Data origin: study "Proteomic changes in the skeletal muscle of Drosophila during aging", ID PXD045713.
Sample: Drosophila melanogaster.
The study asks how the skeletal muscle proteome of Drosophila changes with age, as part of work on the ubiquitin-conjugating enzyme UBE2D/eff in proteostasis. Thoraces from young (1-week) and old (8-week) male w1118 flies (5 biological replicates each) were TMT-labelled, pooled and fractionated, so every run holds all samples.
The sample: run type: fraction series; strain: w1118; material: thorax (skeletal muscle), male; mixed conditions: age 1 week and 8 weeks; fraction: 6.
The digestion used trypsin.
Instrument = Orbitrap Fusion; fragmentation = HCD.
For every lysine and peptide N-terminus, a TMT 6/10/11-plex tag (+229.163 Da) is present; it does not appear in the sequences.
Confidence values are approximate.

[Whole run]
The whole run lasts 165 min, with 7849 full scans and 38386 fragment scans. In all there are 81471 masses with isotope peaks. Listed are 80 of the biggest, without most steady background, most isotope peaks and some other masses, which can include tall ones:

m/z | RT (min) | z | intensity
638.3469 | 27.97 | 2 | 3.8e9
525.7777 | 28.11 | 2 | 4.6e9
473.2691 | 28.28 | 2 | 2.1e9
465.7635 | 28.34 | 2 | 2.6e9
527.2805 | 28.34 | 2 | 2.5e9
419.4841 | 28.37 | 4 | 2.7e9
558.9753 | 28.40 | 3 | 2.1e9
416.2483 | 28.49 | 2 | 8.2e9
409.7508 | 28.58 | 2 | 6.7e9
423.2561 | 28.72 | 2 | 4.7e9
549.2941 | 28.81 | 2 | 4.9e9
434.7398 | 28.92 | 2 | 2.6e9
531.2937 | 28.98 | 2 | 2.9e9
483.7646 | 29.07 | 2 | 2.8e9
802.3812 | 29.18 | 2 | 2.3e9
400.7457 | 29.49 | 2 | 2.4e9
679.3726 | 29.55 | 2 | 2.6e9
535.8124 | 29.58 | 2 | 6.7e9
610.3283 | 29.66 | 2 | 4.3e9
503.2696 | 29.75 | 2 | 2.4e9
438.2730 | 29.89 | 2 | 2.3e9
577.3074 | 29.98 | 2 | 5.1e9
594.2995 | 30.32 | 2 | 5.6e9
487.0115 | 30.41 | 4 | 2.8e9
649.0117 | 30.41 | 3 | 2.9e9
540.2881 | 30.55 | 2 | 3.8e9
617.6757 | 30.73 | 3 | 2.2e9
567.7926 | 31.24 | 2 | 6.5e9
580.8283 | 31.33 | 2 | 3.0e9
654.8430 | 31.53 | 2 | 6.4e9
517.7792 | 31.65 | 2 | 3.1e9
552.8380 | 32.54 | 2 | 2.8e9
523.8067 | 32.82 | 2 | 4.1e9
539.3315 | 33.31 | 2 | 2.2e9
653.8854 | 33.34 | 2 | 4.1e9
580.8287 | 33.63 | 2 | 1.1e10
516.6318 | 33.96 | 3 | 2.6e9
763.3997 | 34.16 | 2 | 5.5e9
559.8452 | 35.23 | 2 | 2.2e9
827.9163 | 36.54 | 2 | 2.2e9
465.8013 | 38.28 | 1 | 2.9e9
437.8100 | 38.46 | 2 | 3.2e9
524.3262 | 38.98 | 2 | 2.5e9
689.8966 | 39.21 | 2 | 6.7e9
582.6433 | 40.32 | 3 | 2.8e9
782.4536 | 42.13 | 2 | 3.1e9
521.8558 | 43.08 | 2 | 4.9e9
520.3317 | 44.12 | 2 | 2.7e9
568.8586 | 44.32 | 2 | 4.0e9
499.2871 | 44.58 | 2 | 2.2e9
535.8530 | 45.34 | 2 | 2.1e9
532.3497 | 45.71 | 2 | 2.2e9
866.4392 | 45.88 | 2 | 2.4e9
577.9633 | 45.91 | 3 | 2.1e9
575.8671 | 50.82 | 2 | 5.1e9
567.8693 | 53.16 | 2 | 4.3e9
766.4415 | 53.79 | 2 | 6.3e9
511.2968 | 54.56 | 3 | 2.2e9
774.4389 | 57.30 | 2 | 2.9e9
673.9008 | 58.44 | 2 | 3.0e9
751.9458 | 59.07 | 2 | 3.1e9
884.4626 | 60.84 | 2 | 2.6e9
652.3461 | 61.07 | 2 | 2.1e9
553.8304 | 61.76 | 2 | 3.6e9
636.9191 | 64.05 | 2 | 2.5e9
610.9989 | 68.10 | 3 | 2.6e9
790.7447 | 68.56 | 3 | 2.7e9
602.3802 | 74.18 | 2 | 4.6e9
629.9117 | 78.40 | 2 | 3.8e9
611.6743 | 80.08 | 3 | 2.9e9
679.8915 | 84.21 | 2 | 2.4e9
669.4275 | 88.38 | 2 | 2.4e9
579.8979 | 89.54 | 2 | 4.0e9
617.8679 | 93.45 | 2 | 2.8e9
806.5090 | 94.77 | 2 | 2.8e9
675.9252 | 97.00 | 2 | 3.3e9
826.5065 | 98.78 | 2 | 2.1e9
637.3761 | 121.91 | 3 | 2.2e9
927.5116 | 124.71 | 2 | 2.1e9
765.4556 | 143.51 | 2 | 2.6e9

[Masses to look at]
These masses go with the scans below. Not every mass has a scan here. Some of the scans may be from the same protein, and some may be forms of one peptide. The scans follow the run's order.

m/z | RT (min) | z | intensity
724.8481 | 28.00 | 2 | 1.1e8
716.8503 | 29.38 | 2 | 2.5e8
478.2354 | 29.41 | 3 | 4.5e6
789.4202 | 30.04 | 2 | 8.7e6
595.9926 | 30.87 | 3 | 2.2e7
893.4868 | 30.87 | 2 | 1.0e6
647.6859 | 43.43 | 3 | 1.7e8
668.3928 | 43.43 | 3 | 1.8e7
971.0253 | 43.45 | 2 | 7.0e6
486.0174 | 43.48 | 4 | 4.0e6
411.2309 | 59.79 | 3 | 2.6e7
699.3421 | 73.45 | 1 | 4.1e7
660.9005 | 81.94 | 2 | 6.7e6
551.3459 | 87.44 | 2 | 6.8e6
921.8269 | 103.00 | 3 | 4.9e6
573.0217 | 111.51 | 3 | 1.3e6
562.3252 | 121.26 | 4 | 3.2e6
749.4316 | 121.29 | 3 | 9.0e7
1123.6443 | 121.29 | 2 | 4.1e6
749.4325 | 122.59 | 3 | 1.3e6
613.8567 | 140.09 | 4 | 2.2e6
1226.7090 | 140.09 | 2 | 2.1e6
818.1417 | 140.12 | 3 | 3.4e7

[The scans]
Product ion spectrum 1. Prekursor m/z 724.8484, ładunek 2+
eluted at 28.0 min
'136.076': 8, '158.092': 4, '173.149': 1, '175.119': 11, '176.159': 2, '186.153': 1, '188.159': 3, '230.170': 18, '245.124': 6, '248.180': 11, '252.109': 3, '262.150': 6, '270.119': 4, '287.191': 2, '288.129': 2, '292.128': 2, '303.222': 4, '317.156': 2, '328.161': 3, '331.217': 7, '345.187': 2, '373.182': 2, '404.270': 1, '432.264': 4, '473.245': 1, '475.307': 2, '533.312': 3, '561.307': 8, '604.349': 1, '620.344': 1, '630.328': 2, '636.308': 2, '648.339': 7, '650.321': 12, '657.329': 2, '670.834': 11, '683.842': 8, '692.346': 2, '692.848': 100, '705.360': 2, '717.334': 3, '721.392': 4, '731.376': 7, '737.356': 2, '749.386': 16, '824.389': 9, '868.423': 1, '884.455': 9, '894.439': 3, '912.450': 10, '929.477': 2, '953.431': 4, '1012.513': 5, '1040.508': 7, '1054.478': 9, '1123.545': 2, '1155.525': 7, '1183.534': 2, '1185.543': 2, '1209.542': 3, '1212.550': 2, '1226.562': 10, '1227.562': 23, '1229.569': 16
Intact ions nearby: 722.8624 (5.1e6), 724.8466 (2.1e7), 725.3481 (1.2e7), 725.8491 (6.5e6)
Peak labels: 175.119 y1 +R; 262.150 y2 +S; 331.217 b1 +T; 432.264 b2 +T; 561.307 b3 +E; 648.339 b4 +S; 749.386 b5 +T; 912.450 b6 +Y; 1040.508 b7 +Q; 158.092 y1-17; 245.124 y2-17; 345.187 y3-64; 473.245 y4-64; 636.308 y5-64; 737.356 y6-64; 824.389 y7-64; 953.431 y8-64; 1054.478 y9-64; 630.328 b4-18; 731.376 b5-18; 894.439 b6-18; 1123.545 b8-64; 303.222 a1; 404.270 a2; 533.312 a3; 620.344 a4; 721.392 a5; 884.455 a6; 1012.513 a7; 692.848 parent-64^2; 136.076 imm Y; 230.170 cleaved tag
Candidate: TTESTYQM[Oxidation]SR, probability 99%

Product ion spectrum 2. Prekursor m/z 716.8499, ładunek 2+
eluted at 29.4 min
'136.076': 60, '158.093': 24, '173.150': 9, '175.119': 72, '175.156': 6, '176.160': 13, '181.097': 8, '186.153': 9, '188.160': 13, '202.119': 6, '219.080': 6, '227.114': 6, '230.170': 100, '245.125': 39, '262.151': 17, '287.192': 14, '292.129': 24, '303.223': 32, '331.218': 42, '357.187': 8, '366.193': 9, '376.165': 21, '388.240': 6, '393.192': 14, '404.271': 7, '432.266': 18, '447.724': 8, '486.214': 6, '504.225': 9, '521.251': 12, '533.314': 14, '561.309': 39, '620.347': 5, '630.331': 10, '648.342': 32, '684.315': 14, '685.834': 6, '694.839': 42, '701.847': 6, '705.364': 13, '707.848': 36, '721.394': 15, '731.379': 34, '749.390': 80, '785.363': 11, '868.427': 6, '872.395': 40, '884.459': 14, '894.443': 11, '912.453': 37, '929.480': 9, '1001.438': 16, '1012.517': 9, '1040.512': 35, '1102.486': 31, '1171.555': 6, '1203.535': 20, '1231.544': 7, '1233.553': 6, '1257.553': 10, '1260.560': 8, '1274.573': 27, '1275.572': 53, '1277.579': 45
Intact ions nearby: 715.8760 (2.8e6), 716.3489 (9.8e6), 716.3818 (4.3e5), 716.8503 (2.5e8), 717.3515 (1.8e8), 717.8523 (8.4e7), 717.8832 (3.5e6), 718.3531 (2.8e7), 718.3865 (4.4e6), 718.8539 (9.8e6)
Compared with scan 1, the neutral mass is about 16.00 Da lighter. The peaks in common include that scan's b2, b3, b4, b5, b6, b7, y1 and y2.
Peak labels: 175.119 y1 +R; 262.151 y2 +S; 393.192 y3 +M; 521.251 y4 +Q; 684.315 y5 +Y; 785.363 y6 +T; 872.395 y7 +S; 1001.438 y8 +E; 1102.486 y9 +T; 331.218 b1 +T; 432.266 b2 +T; 561.309 b3 +E; 648.342 b4 +S; 749.390 b5 +T; 912.453 b6 +Y; 1040.512 b7 +Q; 1171.555 b8 +M; 158.093 y1-17; 245.125 y2-17; 376.165 y3-17; 504.225 y4-17; 630.331 b4-18; 731.379 b5-18; 894.443 b6-18; 303.223 a1; 404.271 a2; 533.314 a3; 620.347 a4; 721.394 a5; 884.459 a6; 1012.517 a7; 707.848 parent-18^2; 219.080 int MS; 292.129 int YQ; 136.076 imm Y; 230.170 cleaved tag
Candidate: TTESTYQMSR, probability 99%

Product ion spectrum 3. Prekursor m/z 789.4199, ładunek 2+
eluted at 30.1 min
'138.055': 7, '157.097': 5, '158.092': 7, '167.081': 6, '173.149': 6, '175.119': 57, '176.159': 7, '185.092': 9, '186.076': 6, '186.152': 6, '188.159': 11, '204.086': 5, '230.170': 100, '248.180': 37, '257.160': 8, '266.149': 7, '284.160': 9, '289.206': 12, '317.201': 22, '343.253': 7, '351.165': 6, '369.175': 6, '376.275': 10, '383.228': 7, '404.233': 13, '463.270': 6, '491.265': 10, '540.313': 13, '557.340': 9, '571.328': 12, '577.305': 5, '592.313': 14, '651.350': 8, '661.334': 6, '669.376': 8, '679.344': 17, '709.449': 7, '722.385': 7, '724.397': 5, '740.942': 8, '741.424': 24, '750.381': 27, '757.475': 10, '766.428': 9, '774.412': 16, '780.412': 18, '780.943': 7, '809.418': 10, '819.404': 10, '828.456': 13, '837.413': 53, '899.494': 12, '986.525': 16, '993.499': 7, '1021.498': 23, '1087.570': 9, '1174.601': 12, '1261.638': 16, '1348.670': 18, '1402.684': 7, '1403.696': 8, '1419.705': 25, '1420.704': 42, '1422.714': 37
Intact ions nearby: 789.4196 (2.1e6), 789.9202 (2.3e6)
Peak labels: 175.119 y1 +R; 557.340 y5; 741.424 y7 +PS; 828.456 y8 +S; 899.494 y9 +A; 986.525 y10 +S; 1087.570 y11 +T; 1174.601 y12 +S; 1261.638 y13 +S; 317.201 b1 +S; 404.233 b2 +S; 491.265 b3 +S; 592.313 b4 +T; 679.344 b5 +S; 750.381 b6 +A; 837.413 b7 +S; 1021.498 b9 +PS; 158.092 y1-17; 257.160 y2-17; 540.313 y5-17; 724.397 y7-17; 661.334 b5-18; 819.404 b7-18; 289.206 a1; 463.270 a3; 651.350 a5; 722.385 a6; 809.418 a7; 993.499 a9; 780.412 parent-18^2; 157.097 int SP-28; 167.081 int SP-18; 185.092 int SP; 266.149 int PSV-18; 284.160 int PSV; 369.175 int SPSP; 383.228 int PSVV; 230.170 cleaved tag
Candidate: SSSTSASPSPSVVR, probability 99%

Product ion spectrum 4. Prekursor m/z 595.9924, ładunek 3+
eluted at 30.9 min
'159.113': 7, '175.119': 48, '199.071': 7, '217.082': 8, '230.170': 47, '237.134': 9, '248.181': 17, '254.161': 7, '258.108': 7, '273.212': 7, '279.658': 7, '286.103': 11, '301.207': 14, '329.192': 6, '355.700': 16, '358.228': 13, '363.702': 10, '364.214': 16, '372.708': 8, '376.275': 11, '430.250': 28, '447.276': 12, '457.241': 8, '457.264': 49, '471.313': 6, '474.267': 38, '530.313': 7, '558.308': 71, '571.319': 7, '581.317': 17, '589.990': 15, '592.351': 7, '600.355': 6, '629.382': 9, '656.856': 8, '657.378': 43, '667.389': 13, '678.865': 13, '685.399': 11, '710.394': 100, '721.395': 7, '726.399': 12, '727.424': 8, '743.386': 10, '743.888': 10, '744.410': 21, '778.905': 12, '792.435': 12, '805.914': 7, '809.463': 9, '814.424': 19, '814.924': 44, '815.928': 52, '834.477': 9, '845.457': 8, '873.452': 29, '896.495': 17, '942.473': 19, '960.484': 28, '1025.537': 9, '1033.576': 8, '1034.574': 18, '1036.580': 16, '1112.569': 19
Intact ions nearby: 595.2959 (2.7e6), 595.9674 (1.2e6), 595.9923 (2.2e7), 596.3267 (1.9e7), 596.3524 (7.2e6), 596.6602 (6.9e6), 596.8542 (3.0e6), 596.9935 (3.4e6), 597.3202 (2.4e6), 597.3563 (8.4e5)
Peak labels: 175.119 y1 +R; 474.267 y4 +PTT; 727.424 y6 +PR; 364.214 y6^2; 457.264 y8^2 +SV; 678.865 y12^2; 743.386 y13^2 +E; 301.207 b1 +A; 430.250 b2 +E; 558.308 b3 +Q; 657.378 b4 +V; 744.410 b5 +S; 873.452 b6 +E; 960.484 b7 +S; 656.856 b10^2 +VPR; 457.241 y4-17; 710.394 y6-17; 355.700 y6-17^2; 809.463 y7-17; 896.495 y8-17; 1025.537 y9-17; 1112.569 y10-17; 726.399 b5-18; 942.473 b7-18; 273.212 a1; 530.313 a3; 629.382 a4; 845.457 a6; 589.990 parent-18^3; 199.071 int SE-18; 217.082 int SE; 254.161 int PR; 258.108 int EQ; 230.170 cleaved tag; 743.888 y13^2 M+1
Candidate: AEQVSESVPRPTTR, probability 99%

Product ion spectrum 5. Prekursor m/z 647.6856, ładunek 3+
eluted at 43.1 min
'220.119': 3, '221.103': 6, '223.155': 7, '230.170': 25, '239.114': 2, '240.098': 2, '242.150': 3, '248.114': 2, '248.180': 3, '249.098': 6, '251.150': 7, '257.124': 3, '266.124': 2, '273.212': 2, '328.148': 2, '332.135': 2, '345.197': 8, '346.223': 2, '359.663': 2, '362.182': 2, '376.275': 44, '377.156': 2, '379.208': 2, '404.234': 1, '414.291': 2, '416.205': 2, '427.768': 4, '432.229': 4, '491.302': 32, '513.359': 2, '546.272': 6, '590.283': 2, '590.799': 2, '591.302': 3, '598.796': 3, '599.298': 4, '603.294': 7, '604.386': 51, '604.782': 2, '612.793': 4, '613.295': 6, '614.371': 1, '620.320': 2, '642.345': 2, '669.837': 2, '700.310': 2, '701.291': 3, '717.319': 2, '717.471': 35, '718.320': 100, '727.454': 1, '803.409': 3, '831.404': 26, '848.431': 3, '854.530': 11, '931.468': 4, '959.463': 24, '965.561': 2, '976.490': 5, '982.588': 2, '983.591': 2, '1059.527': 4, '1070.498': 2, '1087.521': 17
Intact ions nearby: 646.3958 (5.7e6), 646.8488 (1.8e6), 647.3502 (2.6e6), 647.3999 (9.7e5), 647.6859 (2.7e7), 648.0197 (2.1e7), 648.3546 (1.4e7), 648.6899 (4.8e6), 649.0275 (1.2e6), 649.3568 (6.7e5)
Peak labels: 376.275 y1 +K; 491.302 y2 +D; 604.386 y3 +I; 717.471 y4 +L; 854.530 y5 +H; 427.768 y5^2; 982.588 y6 +Q; 345.197 b1 +D; 432.229 b2 +S; 546.272 b3 +N; 603.294 b4 +G; 718.320 b5 +D; 831.404 b6 +I; 959.463 b7 +Q; 1087.521 b8 +Q; 612.793 b9^2 +H; 965.561 y6-17; 700.310 b5-18; 701.291 b5-17; 1070.498 b8-17; 404.234 a2; 803.409 a6; 931.468 a7; 1059.527 a8; 223.155 int HL-28; 242.150 int IQ; 251.150 int HL; 257.124 int QQ; 266.124 int QH; 379.208 int QHL; 230.170 cleaved tag; 613.295 b9^2 M+1; 983.591 y6 M+1
Candidate: DSNGDIQQHLIDK, probability 99%

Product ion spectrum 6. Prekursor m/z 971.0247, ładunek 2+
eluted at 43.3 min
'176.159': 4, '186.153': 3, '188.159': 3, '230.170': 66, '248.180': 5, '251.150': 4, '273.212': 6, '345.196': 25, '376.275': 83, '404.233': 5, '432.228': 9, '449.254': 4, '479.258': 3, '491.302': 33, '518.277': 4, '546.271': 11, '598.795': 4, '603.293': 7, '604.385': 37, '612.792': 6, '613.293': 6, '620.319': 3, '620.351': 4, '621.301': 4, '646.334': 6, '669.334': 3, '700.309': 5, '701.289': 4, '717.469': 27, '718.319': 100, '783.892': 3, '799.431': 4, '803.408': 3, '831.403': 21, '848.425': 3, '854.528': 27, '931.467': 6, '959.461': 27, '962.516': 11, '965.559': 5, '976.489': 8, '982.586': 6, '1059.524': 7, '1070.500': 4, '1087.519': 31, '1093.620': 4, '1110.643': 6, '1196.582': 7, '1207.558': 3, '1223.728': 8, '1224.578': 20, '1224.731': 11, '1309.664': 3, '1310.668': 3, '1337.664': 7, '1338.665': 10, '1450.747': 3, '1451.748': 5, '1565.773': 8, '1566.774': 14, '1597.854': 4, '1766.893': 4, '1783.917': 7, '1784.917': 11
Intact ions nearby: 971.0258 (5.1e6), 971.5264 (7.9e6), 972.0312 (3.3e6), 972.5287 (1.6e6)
Same neutral mass as scan 5, in a different charge state and at about the same time. Recurring here: that scan's b8, b9^2, y1, y2, y3, y4, y5 and y6.
Peak labels: 376.275 y1 +K; 491.302 y2 +D; 604.385 y3 +I; 717.469 y4 +L; 854.528 y5 +H; 982.586 y6 +Q; 1110.643 y7 +Q; 1223.728 y8 +I; 345.196 b1 +D; 432.228 b2 +S; 546.271 b3 +N; 603.293 b4 +G; 718.319 b5 +D; 831.403 b6 +I; 959.461 b7 +Q; 1087.519 b8 +Q; 1224.578 b9 +H; 612.792 b9^2; 1337.664 b10 +L; 669.334 b10^2; 1450.747 b11 +I; 1565.773 b12 +D; 965.559 y6-17; 1093.620 y7-17; 700.309 b5-18; 701.289 b5-17; 1070.500 b8-17; 1207.558 b9-17; 404.233 a2; 518.277 a3; 803.408 a6; 931.467 a7; 1059.524 a8; 1196.582 a9; 1309.664 a10; 962.516 parent-17^2; 251.150 int HL; 479.258 int HLID; 230.170 cleaved tag; 613.293 b9^2 M+1; 1224.731 y8 M+1; 1310.668 a10 M+1; 1338.665 b10 M+1; 1566.774 b12 M+1
Candidate: DSNGDIQQHLIDK, probability 99%

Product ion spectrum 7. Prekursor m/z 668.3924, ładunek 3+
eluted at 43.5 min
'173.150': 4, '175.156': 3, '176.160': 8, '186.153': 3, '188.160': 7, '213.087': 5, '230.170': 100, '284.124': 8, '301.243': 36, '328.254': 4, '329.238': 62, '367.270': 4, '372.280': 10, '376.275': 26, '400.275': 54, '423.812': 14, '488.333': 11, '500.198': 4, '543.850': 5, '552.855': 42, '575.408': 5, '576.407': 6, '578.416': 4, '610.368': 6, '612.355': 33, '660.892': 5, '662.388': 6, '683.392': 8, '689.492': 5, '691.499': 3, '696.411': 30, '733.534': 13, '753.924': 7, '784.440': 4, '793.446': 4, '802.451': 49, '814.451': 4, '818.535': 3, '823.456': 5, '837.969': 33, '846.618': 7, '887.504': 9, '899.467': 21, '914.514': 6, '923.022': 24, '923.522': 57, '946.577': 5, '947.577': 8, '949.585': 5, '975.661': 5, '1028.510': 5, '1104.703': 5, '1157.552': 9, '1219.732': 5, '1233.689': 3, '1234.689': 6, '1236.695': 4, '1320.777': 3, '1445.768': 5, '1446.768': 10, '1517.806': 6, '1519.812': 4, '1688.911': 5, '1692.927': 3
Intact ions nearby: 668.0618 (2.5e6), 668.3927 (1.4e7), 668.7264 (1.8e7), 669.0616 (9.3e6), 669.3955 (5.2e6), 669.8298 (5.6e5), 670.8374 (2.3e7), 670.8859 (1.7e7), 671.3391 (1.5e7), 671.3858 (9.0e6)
Peak labels: 376.275 y1 +K; 733.534 y2 +K; 367.270 y2^2; 846.618 y3 +I; 423.812 y3^2; 975.661 y4 +E; 488.333 y4^2; 1104.703 y5 +E; 552.855 y5^2; 1219.732 y6 +D; 610.368 y6^2; 1320.777 y7 +T; 660.892 y7^2; 696.411 y8^2 +A; 753.924 y9^2 +D; 802.451 y10^2 +P; 837.969 y11^2 +A; 329.238 b1 +V; 400.275 b2 +A; 612.355 b4 +PD; 683.392 b5 +A; 784.440 b6 +T; 899.467 b7 +D; 1028.510 b8 +E; 1157.552 b9 +E; 814.451 b11^2 +IK; 543.850 y5-18^2; 793.446 y10-18^2; 301.243 a1; 372.280 a2; 662.388 parent-18^3; 213.087 int PD; 284.124 int APD; 500.198 int PDATD; 230.170 cleaved tag
Candidate: VAPDATDEEIKK, probability 99%

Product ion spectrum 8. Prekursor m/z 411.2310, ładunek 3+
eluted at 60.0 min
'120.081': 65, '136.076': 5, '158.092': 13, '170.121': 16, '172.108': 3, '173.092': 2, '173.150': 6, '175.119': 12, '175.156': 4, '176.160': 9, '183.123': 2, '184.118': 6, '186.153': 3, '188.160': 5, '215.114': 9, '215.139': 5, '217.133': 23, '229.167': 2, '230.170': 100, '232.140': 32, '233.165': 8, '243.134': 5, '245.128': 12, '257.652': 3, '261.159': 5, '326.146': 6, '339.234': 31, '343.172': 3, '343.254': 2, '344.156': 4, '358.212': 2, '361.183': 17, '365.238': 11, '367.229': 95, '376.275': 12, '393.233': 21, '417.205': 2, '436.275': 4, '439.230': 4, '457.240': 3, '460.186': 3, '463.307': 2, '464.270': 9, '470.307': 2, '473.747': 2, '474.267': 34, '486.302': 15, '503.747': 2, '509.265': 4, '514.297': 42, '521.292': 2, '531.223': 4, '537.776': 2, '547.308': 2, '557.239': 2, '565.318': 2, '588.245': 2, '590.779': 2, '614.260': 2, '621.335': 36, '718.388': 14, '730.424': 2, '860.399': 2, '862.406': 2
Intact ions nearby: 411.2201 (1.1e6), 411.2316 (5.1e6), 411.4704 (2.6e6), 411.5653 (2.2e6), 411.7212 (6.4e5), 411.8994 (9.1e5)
Peak labels: 175.119 y1 +R; 232.140 y2 +G; 361.183 y3 +E; 474.267 y4 +L; 621.335 y5 +F; 718.388 y6 +P; 367.229 b1 +H; 184.118 b1^2; 514.297 b2 +F; 257.652 b2^2; 158.092 y1-17; 215.114 y2-17; 343.172 y3-18; 344.156 y3-17; 457.240 y4-17; 339.234 a1; 486.302 a2; 215.139 int LE-28; 217.133 int FP-28; 233.165 int FL-28; 243.134 int LE; 245.128 int FP; 261.159 int FL; 358.212 int PFL; 120.081 imm F; 230.170 cleaved tag
Candidate: HFPFLEGR, probability 99%

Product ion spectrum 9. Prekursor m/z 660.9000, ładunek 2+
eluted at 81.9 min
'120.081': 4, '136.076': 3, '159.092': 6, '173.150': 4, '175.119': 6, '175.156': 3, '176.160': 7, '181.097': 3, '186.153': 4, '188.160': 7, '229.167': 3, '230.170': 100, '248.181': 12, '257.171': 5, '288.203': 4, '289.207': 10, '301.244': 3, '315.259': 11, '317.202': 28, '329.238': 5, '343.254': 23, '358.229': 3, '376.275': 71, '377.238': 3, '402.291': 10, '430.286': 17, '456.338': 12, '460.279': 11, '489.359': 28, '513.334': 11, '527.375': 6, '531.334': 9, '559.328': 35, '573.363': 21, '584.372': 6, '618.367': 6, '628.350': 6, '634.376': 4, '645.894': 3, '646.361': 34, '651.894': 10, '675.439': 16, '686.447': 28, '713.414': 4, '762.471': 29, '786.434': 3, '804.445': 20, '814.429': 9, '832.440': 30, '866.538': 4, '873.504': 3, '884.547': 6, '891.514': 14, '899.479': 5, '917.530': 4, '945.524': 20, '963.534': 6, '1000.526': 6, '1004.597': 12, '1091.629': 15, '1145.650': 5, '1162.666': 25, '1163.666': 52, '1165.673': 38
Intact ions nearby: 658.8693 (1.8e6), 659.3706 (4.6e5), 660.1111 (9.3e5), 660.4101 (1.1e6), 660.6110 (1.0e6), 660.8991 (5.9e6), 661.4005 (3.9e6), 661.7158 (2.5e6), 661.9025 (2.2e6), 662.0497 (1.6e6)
Peak labels: 376.275 y1 +K; 489.359 y2 +I; 675.439 y3 +W; 762.471 y4 +S; 891.514 y5 +E; 1004.597 y6 +L; 317.202 b1 +S; 430.286 b2 +L; 559.328 b3 +E; 646.361 b4 +S; 832.440 b5 +W; 945.524 b6 +I; 873.504 y5-18; 628.350 b4-18; 814.429 b5-18; 289.207 a1; 402.291 a2; 531.334 a3; 618.367 a4; 804.445 a5; 917.530 a6; 651.894 parent-18^2; 159.092 imm W; 230.170 cleaved tag
Candidate: SLESWIK, probability 99%

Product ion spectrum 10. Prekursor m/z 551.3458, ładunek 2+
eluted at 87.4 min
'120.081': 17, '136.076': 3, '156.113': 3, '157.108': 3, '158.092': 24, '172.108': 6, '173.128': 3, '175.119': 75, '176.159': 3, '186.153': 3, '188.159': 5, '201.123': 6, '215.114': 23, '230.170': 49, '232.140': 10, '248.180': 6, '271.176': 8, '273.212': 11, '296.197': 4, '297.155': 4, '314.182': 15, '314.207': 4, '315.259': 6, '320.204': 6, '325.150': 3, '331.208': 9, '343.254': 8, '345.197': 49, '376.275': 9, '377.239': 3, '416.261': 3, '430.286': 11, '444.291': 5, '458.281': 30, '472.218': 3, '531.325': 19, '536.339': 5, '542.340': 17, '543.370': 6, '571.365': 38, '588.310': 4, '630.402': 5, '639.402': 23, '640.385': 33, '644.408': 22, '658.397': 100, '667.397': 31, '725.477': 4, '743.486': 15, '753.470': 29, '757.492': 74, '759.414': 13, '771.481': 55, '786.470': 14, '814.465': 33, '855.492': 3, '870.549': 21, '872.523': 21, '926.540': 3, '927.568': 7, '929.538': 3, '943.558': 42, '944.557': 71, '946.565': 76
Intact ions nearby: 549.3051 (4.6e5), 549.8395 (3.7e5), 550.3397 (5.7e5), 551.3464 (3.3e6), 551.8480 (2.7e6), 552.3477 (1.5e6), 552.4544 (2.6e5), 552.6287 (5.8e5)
Peak labels: 175.119 y1 +R; 232.140 y2 +G; 331.208 y3 +V; 444.291 y4 +I; 531.325 y5 +S; 644.408 y6 +L; 757.492 y7 +L; 345.197 b1 +D; 458.281 b2 +L; 571.365 b3 +L; 658.397 b4 +S; 771.481 b5 +I; 870.549 b6 +V; 927.568 b7 +G; 157.108 y1-18; 158.092 y1-17; 215.114 y2-17; 314.182 y3-17; 640.385 b4-18; 753.470 b5-18; 430.286 a2; 543.370 a3; 630.402 a4; 743.486 a5; 542.340 parent-18^2; 173.128 int LS-28; 201.123 int LS; 296.197 int LLS-18; 314.207 int LLS; 230.170 cleaved tag
Candidate: DLLSIVGR, probability 99%

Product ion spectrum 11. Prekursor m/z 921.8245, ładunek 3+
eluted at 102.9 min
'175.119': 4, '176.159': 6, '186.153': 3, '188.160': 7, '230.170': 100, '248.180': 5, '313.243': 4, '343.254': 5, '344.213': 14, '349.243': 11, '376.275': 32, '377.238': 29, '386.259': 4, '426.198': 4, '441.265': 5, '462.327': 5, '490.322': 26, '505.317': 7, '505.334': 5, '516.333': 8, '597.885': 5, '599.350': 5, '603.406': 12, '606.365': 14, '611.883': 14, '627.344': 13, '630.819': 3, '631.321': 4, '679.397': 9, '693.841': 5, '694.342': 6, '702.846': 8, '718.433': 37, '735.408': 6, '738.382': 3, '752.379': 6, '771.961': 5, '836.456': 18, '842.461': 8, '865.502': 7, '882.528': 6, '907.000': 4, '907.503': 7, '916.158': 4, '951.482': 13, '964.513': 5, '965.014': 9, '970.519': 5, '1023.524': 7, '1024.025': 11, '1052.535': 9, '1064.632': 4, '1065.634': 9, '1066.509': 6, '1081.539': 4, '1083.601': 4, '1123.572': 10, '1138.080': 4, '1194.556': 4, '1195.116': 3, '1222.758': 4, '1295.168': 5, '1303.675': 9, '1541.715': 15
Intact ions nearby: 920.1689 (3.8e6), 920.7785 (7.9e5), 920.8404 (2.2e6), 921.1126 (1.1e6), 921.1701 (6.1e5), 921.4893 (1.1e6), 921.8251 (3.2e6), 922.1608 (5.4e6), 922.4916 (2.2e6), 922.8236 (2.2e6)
Peak labels: 376.275 y1 +K; 505.317 y2 +E; 606.365 y3 +T; 735.408 y4 +E; 836.456 y5 +T; 951.482 y6 +D; 1066.509 y7 +D; 1541.715 y11; 1023.524 y13^2 +FK; 377.238 b1 +F; 490.322 b2 +L; 603.406 b3 +I; 718.433 b4 +D; 865.502 b5 +F; 1222.758 b6 +K; 611.883 b6^2; 907.000 b11^2; 964.513 b12^2 +D; 349.243 a1; 462.327 a2; 916.158 parent-17^3; 505.334 int FK; 230.170 cleaved tag; 907.503 b11^2 M+1; 965.014 b12^2 M+1; 1024.025 y13^2 M+1
Candidate: FLIDFKPSYQDDTETEK, probability 99%

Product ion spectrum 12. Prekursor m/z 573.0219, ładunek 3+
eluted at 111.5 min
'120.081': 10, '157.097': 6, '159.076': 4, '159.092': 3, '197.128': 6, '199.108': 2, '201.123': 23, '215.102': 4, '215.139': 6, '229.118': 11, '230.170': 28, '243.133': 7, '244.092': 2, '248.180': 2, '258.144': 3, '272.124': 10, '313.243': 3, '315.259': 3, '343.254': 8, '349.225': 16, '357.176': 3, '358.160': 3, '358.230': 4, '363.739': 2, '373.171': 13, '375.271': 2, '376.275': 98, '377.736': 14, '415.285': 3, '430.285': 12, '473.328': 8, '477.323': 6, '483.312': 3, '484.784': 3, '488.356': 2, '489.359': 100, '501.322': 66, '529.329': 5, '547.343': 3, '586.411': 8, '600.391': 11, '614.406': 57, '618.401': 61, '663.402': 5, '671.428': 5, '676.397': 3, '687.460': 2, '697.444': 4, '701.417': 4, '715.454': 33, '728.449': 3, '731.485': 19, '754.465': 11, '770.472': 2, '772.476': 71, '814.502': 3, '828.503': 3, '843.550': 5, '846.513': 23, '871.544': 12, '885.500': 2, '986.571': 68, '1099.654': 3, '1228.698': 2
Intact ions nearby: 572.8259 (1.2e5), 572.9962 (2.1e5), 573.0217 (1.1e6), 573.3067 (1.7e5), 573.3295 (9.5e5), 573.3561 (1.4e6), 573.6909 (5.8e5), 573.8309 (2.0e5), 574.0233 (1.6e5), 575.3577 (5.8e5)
Peak labels: 376.275 y1 +K; 489.359 y2 +L; 618.401 y3 +E; 731.485 y4 +L; 846.513 y5 +D; 343.254 b1 +L; 430.285 b2 +S; 501.322 b3 +A; 614.406 b4 +I; 715.454 b5 +T; 772.476 b6 +G; 871.544 b7 +V; 986.571 b8 +D; 1099.654 b9 +L; 1228.698 b10 +E; 600.391 y3-18; 828.503 y5-18; 483.312 b3-18; 697.444 b5-18; 754.465 b6-18; 315.259 a1; 473.328 a3; 586.411 a4; 687.460 a5; 843.550 a7; 157.097 int GV; 159.076 int SA; 197.128 int IT-18; 201.123 int DL-28; 215.102 int VD; 215.139 int IT; 229.118 int DL; 243.133 int LE; 258.144 int TGV; 272.124 int GVD; 358.160 int DLE; 373.171 int TGVD; 230.170 cleaved tag
Candidate: LSAITGVDLELK, probability 99%

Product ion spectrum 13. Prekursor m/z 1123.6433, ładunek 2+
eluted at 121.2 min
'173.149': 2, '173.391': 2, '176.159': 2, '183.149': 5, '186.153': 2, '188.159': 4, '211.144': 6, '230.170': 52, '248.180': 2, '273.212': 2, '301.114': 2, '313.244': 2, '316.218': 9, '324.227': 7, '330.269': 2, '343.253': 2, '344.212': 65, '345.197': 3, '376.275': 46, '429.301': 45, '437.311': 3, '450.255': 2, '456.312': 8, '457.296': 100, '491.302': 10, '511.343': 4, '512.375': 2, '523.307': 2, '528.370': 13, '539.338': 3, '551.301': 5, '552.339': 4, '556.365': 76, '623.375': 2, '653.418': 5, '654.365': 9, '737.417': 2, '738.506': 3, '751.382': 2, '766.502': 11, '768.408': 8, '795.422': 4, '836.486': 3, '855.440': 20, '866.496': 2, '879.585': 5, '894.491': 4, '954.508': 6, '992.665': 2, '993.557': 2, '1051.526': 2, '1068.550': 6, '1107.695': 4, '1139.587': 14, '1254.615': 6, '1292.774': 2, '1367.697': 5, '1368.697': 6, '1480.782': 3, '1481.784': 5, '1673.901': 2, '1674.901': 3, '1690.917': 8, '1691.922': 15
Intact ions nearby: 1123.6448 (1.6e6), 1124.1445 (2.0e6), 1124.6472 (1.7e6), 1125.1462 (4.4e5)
Peak labels: 376.275 y1 +K; 491.302 y2 +D; 654.365 y3 +Y; 768.408 y4 +N; 855.440 y5 +S; 954.508 y6 +V; 1068.550 y7 +N; 1139.587 y8 +A; 1254.615 y9 +D; 1367.697 y10 +L; 1480.782 y11 +L; 1690.917 y13 +PI; 344.212 b1 +N; 457.296 b2 +I; 556.365 b3 +V; 653.418 b4 +P; 766.502 b5 +I; 879.585 b6 +L; 992.665 b7 +L; 1107.695 b8 +D; 1292.774 b10 +AN; 751.382 y4-17; 1051.526 y7-17; 1673.901 y13-17; 539.338 b3-17; 316.218 a1; 429.301 a2; 528.370 a3; 738.506 a5; 183.149 int PI-28; 211.144 int PI; 301.114 int DAN; 324.227 int PIL; 437.311 int PILL; 552.339 int PILLD; 623.375 int PILLDA; 230.170 cleaved tag; 1368.697 y10 M+1; 1481.784 y11 M+1; 1674.901 y13-17 M+1; 1691.922 y13 M+1
Candidate: NIVPILLDANVSNYDK, probability 99%

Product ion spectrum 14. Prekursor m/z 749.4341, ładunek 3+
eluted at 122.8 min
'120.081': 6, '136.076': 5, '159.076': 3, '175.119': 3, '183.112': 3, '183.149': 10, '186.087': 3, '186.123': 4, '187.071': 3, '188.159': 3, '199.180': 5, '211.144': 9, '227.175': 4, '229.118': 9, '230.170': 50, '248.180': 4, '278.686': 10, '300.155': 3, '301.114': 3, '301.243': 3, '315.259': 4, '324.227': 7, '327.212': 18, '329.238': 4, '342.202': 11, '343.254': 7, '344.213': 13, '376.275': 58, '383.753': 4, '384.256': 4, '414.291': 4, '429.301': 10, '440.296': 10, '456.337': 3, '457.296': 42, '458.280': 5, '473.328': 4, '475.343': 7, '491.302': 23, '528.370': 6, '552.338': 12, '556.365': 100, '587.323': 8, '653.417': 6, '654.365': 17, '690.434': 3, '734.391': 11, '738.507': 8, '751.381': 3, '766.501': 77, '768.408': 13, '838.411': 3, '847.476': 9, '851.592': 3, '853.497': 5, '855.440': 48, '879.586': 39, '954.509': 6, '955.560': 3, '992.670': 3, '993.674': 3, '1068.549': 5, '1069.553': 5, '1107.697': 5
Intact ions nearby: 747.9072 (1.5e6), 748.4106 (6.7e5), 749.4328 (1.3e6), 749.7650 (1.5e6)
Same neutral mass as scan 13, at another charge, but 2 min later. Recurring here: scan 13's b8, y1, y2, y3, y4, y5, y6 and y7.
Peak labels: 376.275 y1 +K; 491.302 y2 +D; 654.365 y3 +Y; 768.408 y4 +N; 855.440 y5 +S; 954.509 y6 +V; 1068.549 y7 +N; 344.213 b1 +N; 457.296 b2 +I; 556.365 b3 +V; 653.417 b4 +P; 766.501 b5 +I; 879.586 b6 +L; 992.670 b7 +L; 1107.697 b8 +D; 751.381 y4-17; 838.411 y5-17; 429.301 a2; 528.370 a3; 738.507 a5; 851.592 a6; 159.076 int DA-28; 183.149 int PI-28; 186.087 int AN; 187.071 int DA; 199.180 int IL-28; 211.144 int PI; 227.175 int IL; 229.118 int LD; 300.155 int LDA; 301.114 int DAN; 324.227 int PIL; 342.202 int LLD; 552.338 int PILLD; 136.076 imm Y; 230.170 cleaved tag; 993.674 b7 M+1; 1069.553 y7 M+1
Candidate: NIVPILLDANVSNYDK, probability 99%

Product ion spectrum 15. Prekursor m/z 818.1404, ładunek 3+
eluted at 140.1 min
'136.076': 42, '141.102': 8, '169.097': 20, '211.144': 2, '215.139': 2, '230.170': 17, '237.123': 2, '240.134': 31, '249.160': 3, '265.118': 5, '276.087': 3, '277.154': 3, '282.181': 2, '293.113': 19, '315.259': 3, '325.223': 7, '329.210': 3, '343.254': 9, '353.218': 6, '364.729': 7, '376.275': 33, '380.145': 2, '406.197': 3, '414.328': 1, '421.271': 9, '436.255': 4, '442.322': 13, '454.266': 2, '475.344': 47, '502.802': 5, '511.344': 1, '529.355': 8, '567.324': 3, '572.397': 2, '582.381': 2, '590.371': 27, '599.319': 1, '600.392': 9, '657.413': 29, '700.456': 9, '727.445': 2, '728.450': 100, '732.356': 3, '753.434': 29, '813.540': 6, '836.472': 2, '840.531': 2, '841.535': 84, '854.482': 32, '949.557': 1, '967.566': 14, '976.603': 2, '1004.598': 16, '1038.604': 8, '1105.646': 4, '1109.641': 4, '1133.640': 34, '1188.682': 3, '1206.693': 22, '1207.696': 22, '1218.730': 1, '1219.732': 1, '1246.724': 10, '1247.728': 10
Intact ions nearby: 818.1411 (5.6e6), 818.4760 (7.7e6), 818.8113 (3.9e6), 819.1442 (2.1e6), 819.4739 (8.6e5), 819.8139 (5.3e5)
Peak labels: 376.275 y1 +K; 475.344 y2 +V; 590.371 y3 +D; 753.434 y4 +Y; 854.482 y5 +T; 967.566 y6 +L; 1038.604 y7 +A; 1109.641 y8 +A; 1206.693 y9 +P; 343.254 b1 +L; 442.322 b2 +V; 529.355 b3 +S; 600.392 b4 +A; 657.413 b5 +G; 728.450 b6 +A; 841.535 b7 +I; 1004.598 b8 +Y; 1133.640 b9 +E; 1246.724 b10 +L; 836.472 y5-18; 949.557 y6-18; 1188.682 y9-18; 511.344 b3-18; 582.381 b4-18; 315.259 a1; 414.328 a2; 572.397 a4; 700.456 a6; 813.540 a7; 976.603 a8; 1105.646 a9; 1218.730 a10; 141.102 int PA-28; 169.097 int PA; 211.144 int LP; 215.139 int LT; 237.123 int TY-28; 240.134 int PAA; 249.160 int IY-28; 265.118 int TY; 277.154 int IY; 282.181 int LPA; 293.113 int YE; 353.218 int LPAA; 380.145 int TYD; 406.197 int IYE; 454.266 int PAALT; 136.076 imm Y; 230.170 cleaved tag; 1207.696 y9 M+1; 1219.732 a10 M+1; 1247.728 b10 M+1
Candidate: LVSAGAIYELPAALTYDVK, probability 99%

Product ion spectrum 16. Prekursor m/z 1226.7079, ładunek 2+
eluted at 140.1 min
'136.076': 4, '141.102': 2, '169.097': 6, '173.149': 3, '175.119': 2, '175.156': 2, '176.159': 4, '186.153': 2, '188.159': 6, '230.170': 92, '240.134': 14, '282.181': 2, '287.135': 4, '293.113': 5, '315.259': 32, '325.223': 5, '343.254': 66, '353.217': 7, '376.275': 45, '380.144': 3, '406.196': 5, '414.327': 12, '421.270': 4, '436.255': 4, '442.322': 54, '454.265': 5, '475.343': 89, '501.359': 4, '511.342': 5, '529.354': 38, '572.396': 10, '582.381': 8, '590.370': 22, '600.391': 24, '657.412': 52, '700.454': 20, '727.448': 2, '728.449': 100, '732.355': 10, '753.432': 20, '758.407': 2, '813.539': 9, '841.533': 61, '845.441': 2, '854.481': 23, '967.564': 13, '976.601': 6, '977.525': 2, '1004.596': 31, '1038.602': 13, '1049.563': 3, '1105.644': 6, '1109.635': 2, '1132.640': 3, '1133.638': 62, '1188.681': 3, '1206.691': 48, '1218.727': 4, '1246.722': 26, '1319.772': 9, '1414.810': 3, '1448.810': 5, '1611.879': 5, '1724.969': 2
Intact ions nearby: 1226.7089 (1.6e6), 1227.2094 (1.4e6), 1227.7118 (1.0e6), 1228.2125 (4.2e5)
Same neutral mass as scan 15, in a different charge state and at about the same time. Recurring here: that scan's y2, y3, y4, y5, y6, y7, y8 and y9.
Peak labels: 376.275 y1 +K; 475.343 y2 +V; 590.370 y3 +D; 753.432 y4 +Y; 854.481 y5 +T; 967.564 y6 +L; 1038.602 y7 +A; 1109.635 y8 +A; 1206.691 y9 +P; 1319.772 y10 +L; 1448.810 y11 +E; 1611.879 y12 +Y; 1724.969 y13 +I; 343.254 b1 +L; 442.322 b2 +V; 529.354 b3 +S; 600.391 b4 +A; 657.412 b5 +G; 728.449 b6 +A; 841.533 b7 +I; 1004.596 b8 +Y; 1133.638 b9 +E; 1246.722 b10 +L; 1414.810 b12 +PA; 1188.681 y9-18; 511.342 b3-18; 582.381 b4-18; 315.259 a1; 414.327 a2; 501.359 a3; 572.396 a4; 700.454 a6; 813.539 a7; 976.601 a8; 1105.644 a9; 1218.727 a10; 141.102 int PA-28; 169.097 int PA; 240.134 int PAA; 282.181 int LPA; 287.135 int SAGA; 293.113 int YE; 353.217 int LPAA; 380.144 int TYD; 406.196 int IYE; 454.265 int PAALT; 136.076 imm Y; 230.170 cleaved tag
Candidate: LVSAGAIYELPAALTYDVK, probability 99%

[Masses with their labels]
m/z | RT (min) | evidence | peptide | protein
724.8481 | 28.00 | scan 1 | TTESTYQM[Oxidation]SR | Rop
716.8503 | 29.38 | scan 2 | TTESTYQMSR | Rop
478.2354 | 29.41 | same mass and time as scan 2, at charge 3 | TTESTYQMSR | Rop
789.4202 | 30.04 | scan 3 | SSSTSASPSPSVVR | Kank
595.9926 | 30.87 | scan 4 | AEQVSESVPRPTTR | Kank
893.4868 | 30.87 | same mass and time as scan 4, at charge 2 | AEQVSESVPRPTTR | Kank
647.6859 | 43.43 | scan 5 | DSNGDIQQHLIDK | PMCA
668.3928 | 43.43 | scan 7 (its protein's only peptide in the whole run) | VAPDATDEEIKK | DnaJ-H (rests on one peptide)
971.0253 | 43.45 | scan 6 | DSNGDIQQHLIDK | PMCA
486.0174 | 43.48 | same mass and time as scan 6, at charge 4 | DSNGDIQQHLIDK | PMCA
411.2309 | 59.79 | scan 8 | HFPFLEGR | Rop
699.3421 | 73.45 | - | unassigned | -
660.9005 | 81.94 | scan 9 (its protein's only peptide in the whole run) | SLESWIK | AnxB9 (rests on one peptide)
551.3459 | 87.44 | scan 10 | DLLSIVGR | TTLL12
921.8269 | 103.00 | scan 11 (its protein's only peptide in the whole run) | FLIDFKPSYQDDTETEK | Cathepsin propeptide inhibitor domain-containing protein (A1Z9I0) (rests on one peptide)
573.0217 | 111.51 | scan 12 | LSAITGVDLELK | TTLL12
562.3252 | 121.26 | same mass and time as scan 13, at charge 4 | NIVPILLDANVSNYDK | Rop
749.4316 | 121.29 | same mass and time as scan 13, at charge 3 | NIVPILLDANVSNYDK | Rop
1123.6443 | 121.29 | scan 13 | NIVPILLDANVSNYDK | Rop
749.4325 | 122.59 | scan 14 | NIVPILLDANVSNYDK | Rop
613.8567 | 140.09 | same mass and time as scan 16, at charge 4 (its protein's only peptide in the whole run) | LVSAGAIYELPAALTYDVK | CD98hc (rests on one peptide)
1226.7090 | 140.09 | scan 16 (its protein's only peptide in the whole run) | LVSAGAIYELPAALTYDVK | CD98hc (rests on one peptide)
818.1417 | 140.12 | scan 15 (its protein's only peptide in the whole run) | LVSAGAIYELPAALTYDVK | CD98hc (rests on one peptide)

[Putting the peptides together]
- Scans 1, 2, 8, 13 and 14: 3 peptides of Protein ROP (Rop, Q07327). These scans cover residues 398-413, 476-485 and 506-513 of its 597 residues.
- Scans 3 and 4: 2 peptides of Kank, isoform D (Kank, A8DYE0). These scans cover residues 523-536 and 775-788 of its 1339 residues.
- Scans 10 and 12: 2 peptides of LD38689p (TTLL12, Q7JVG6). These scans cover residues 118-129 and 341-348 of its 626 residues.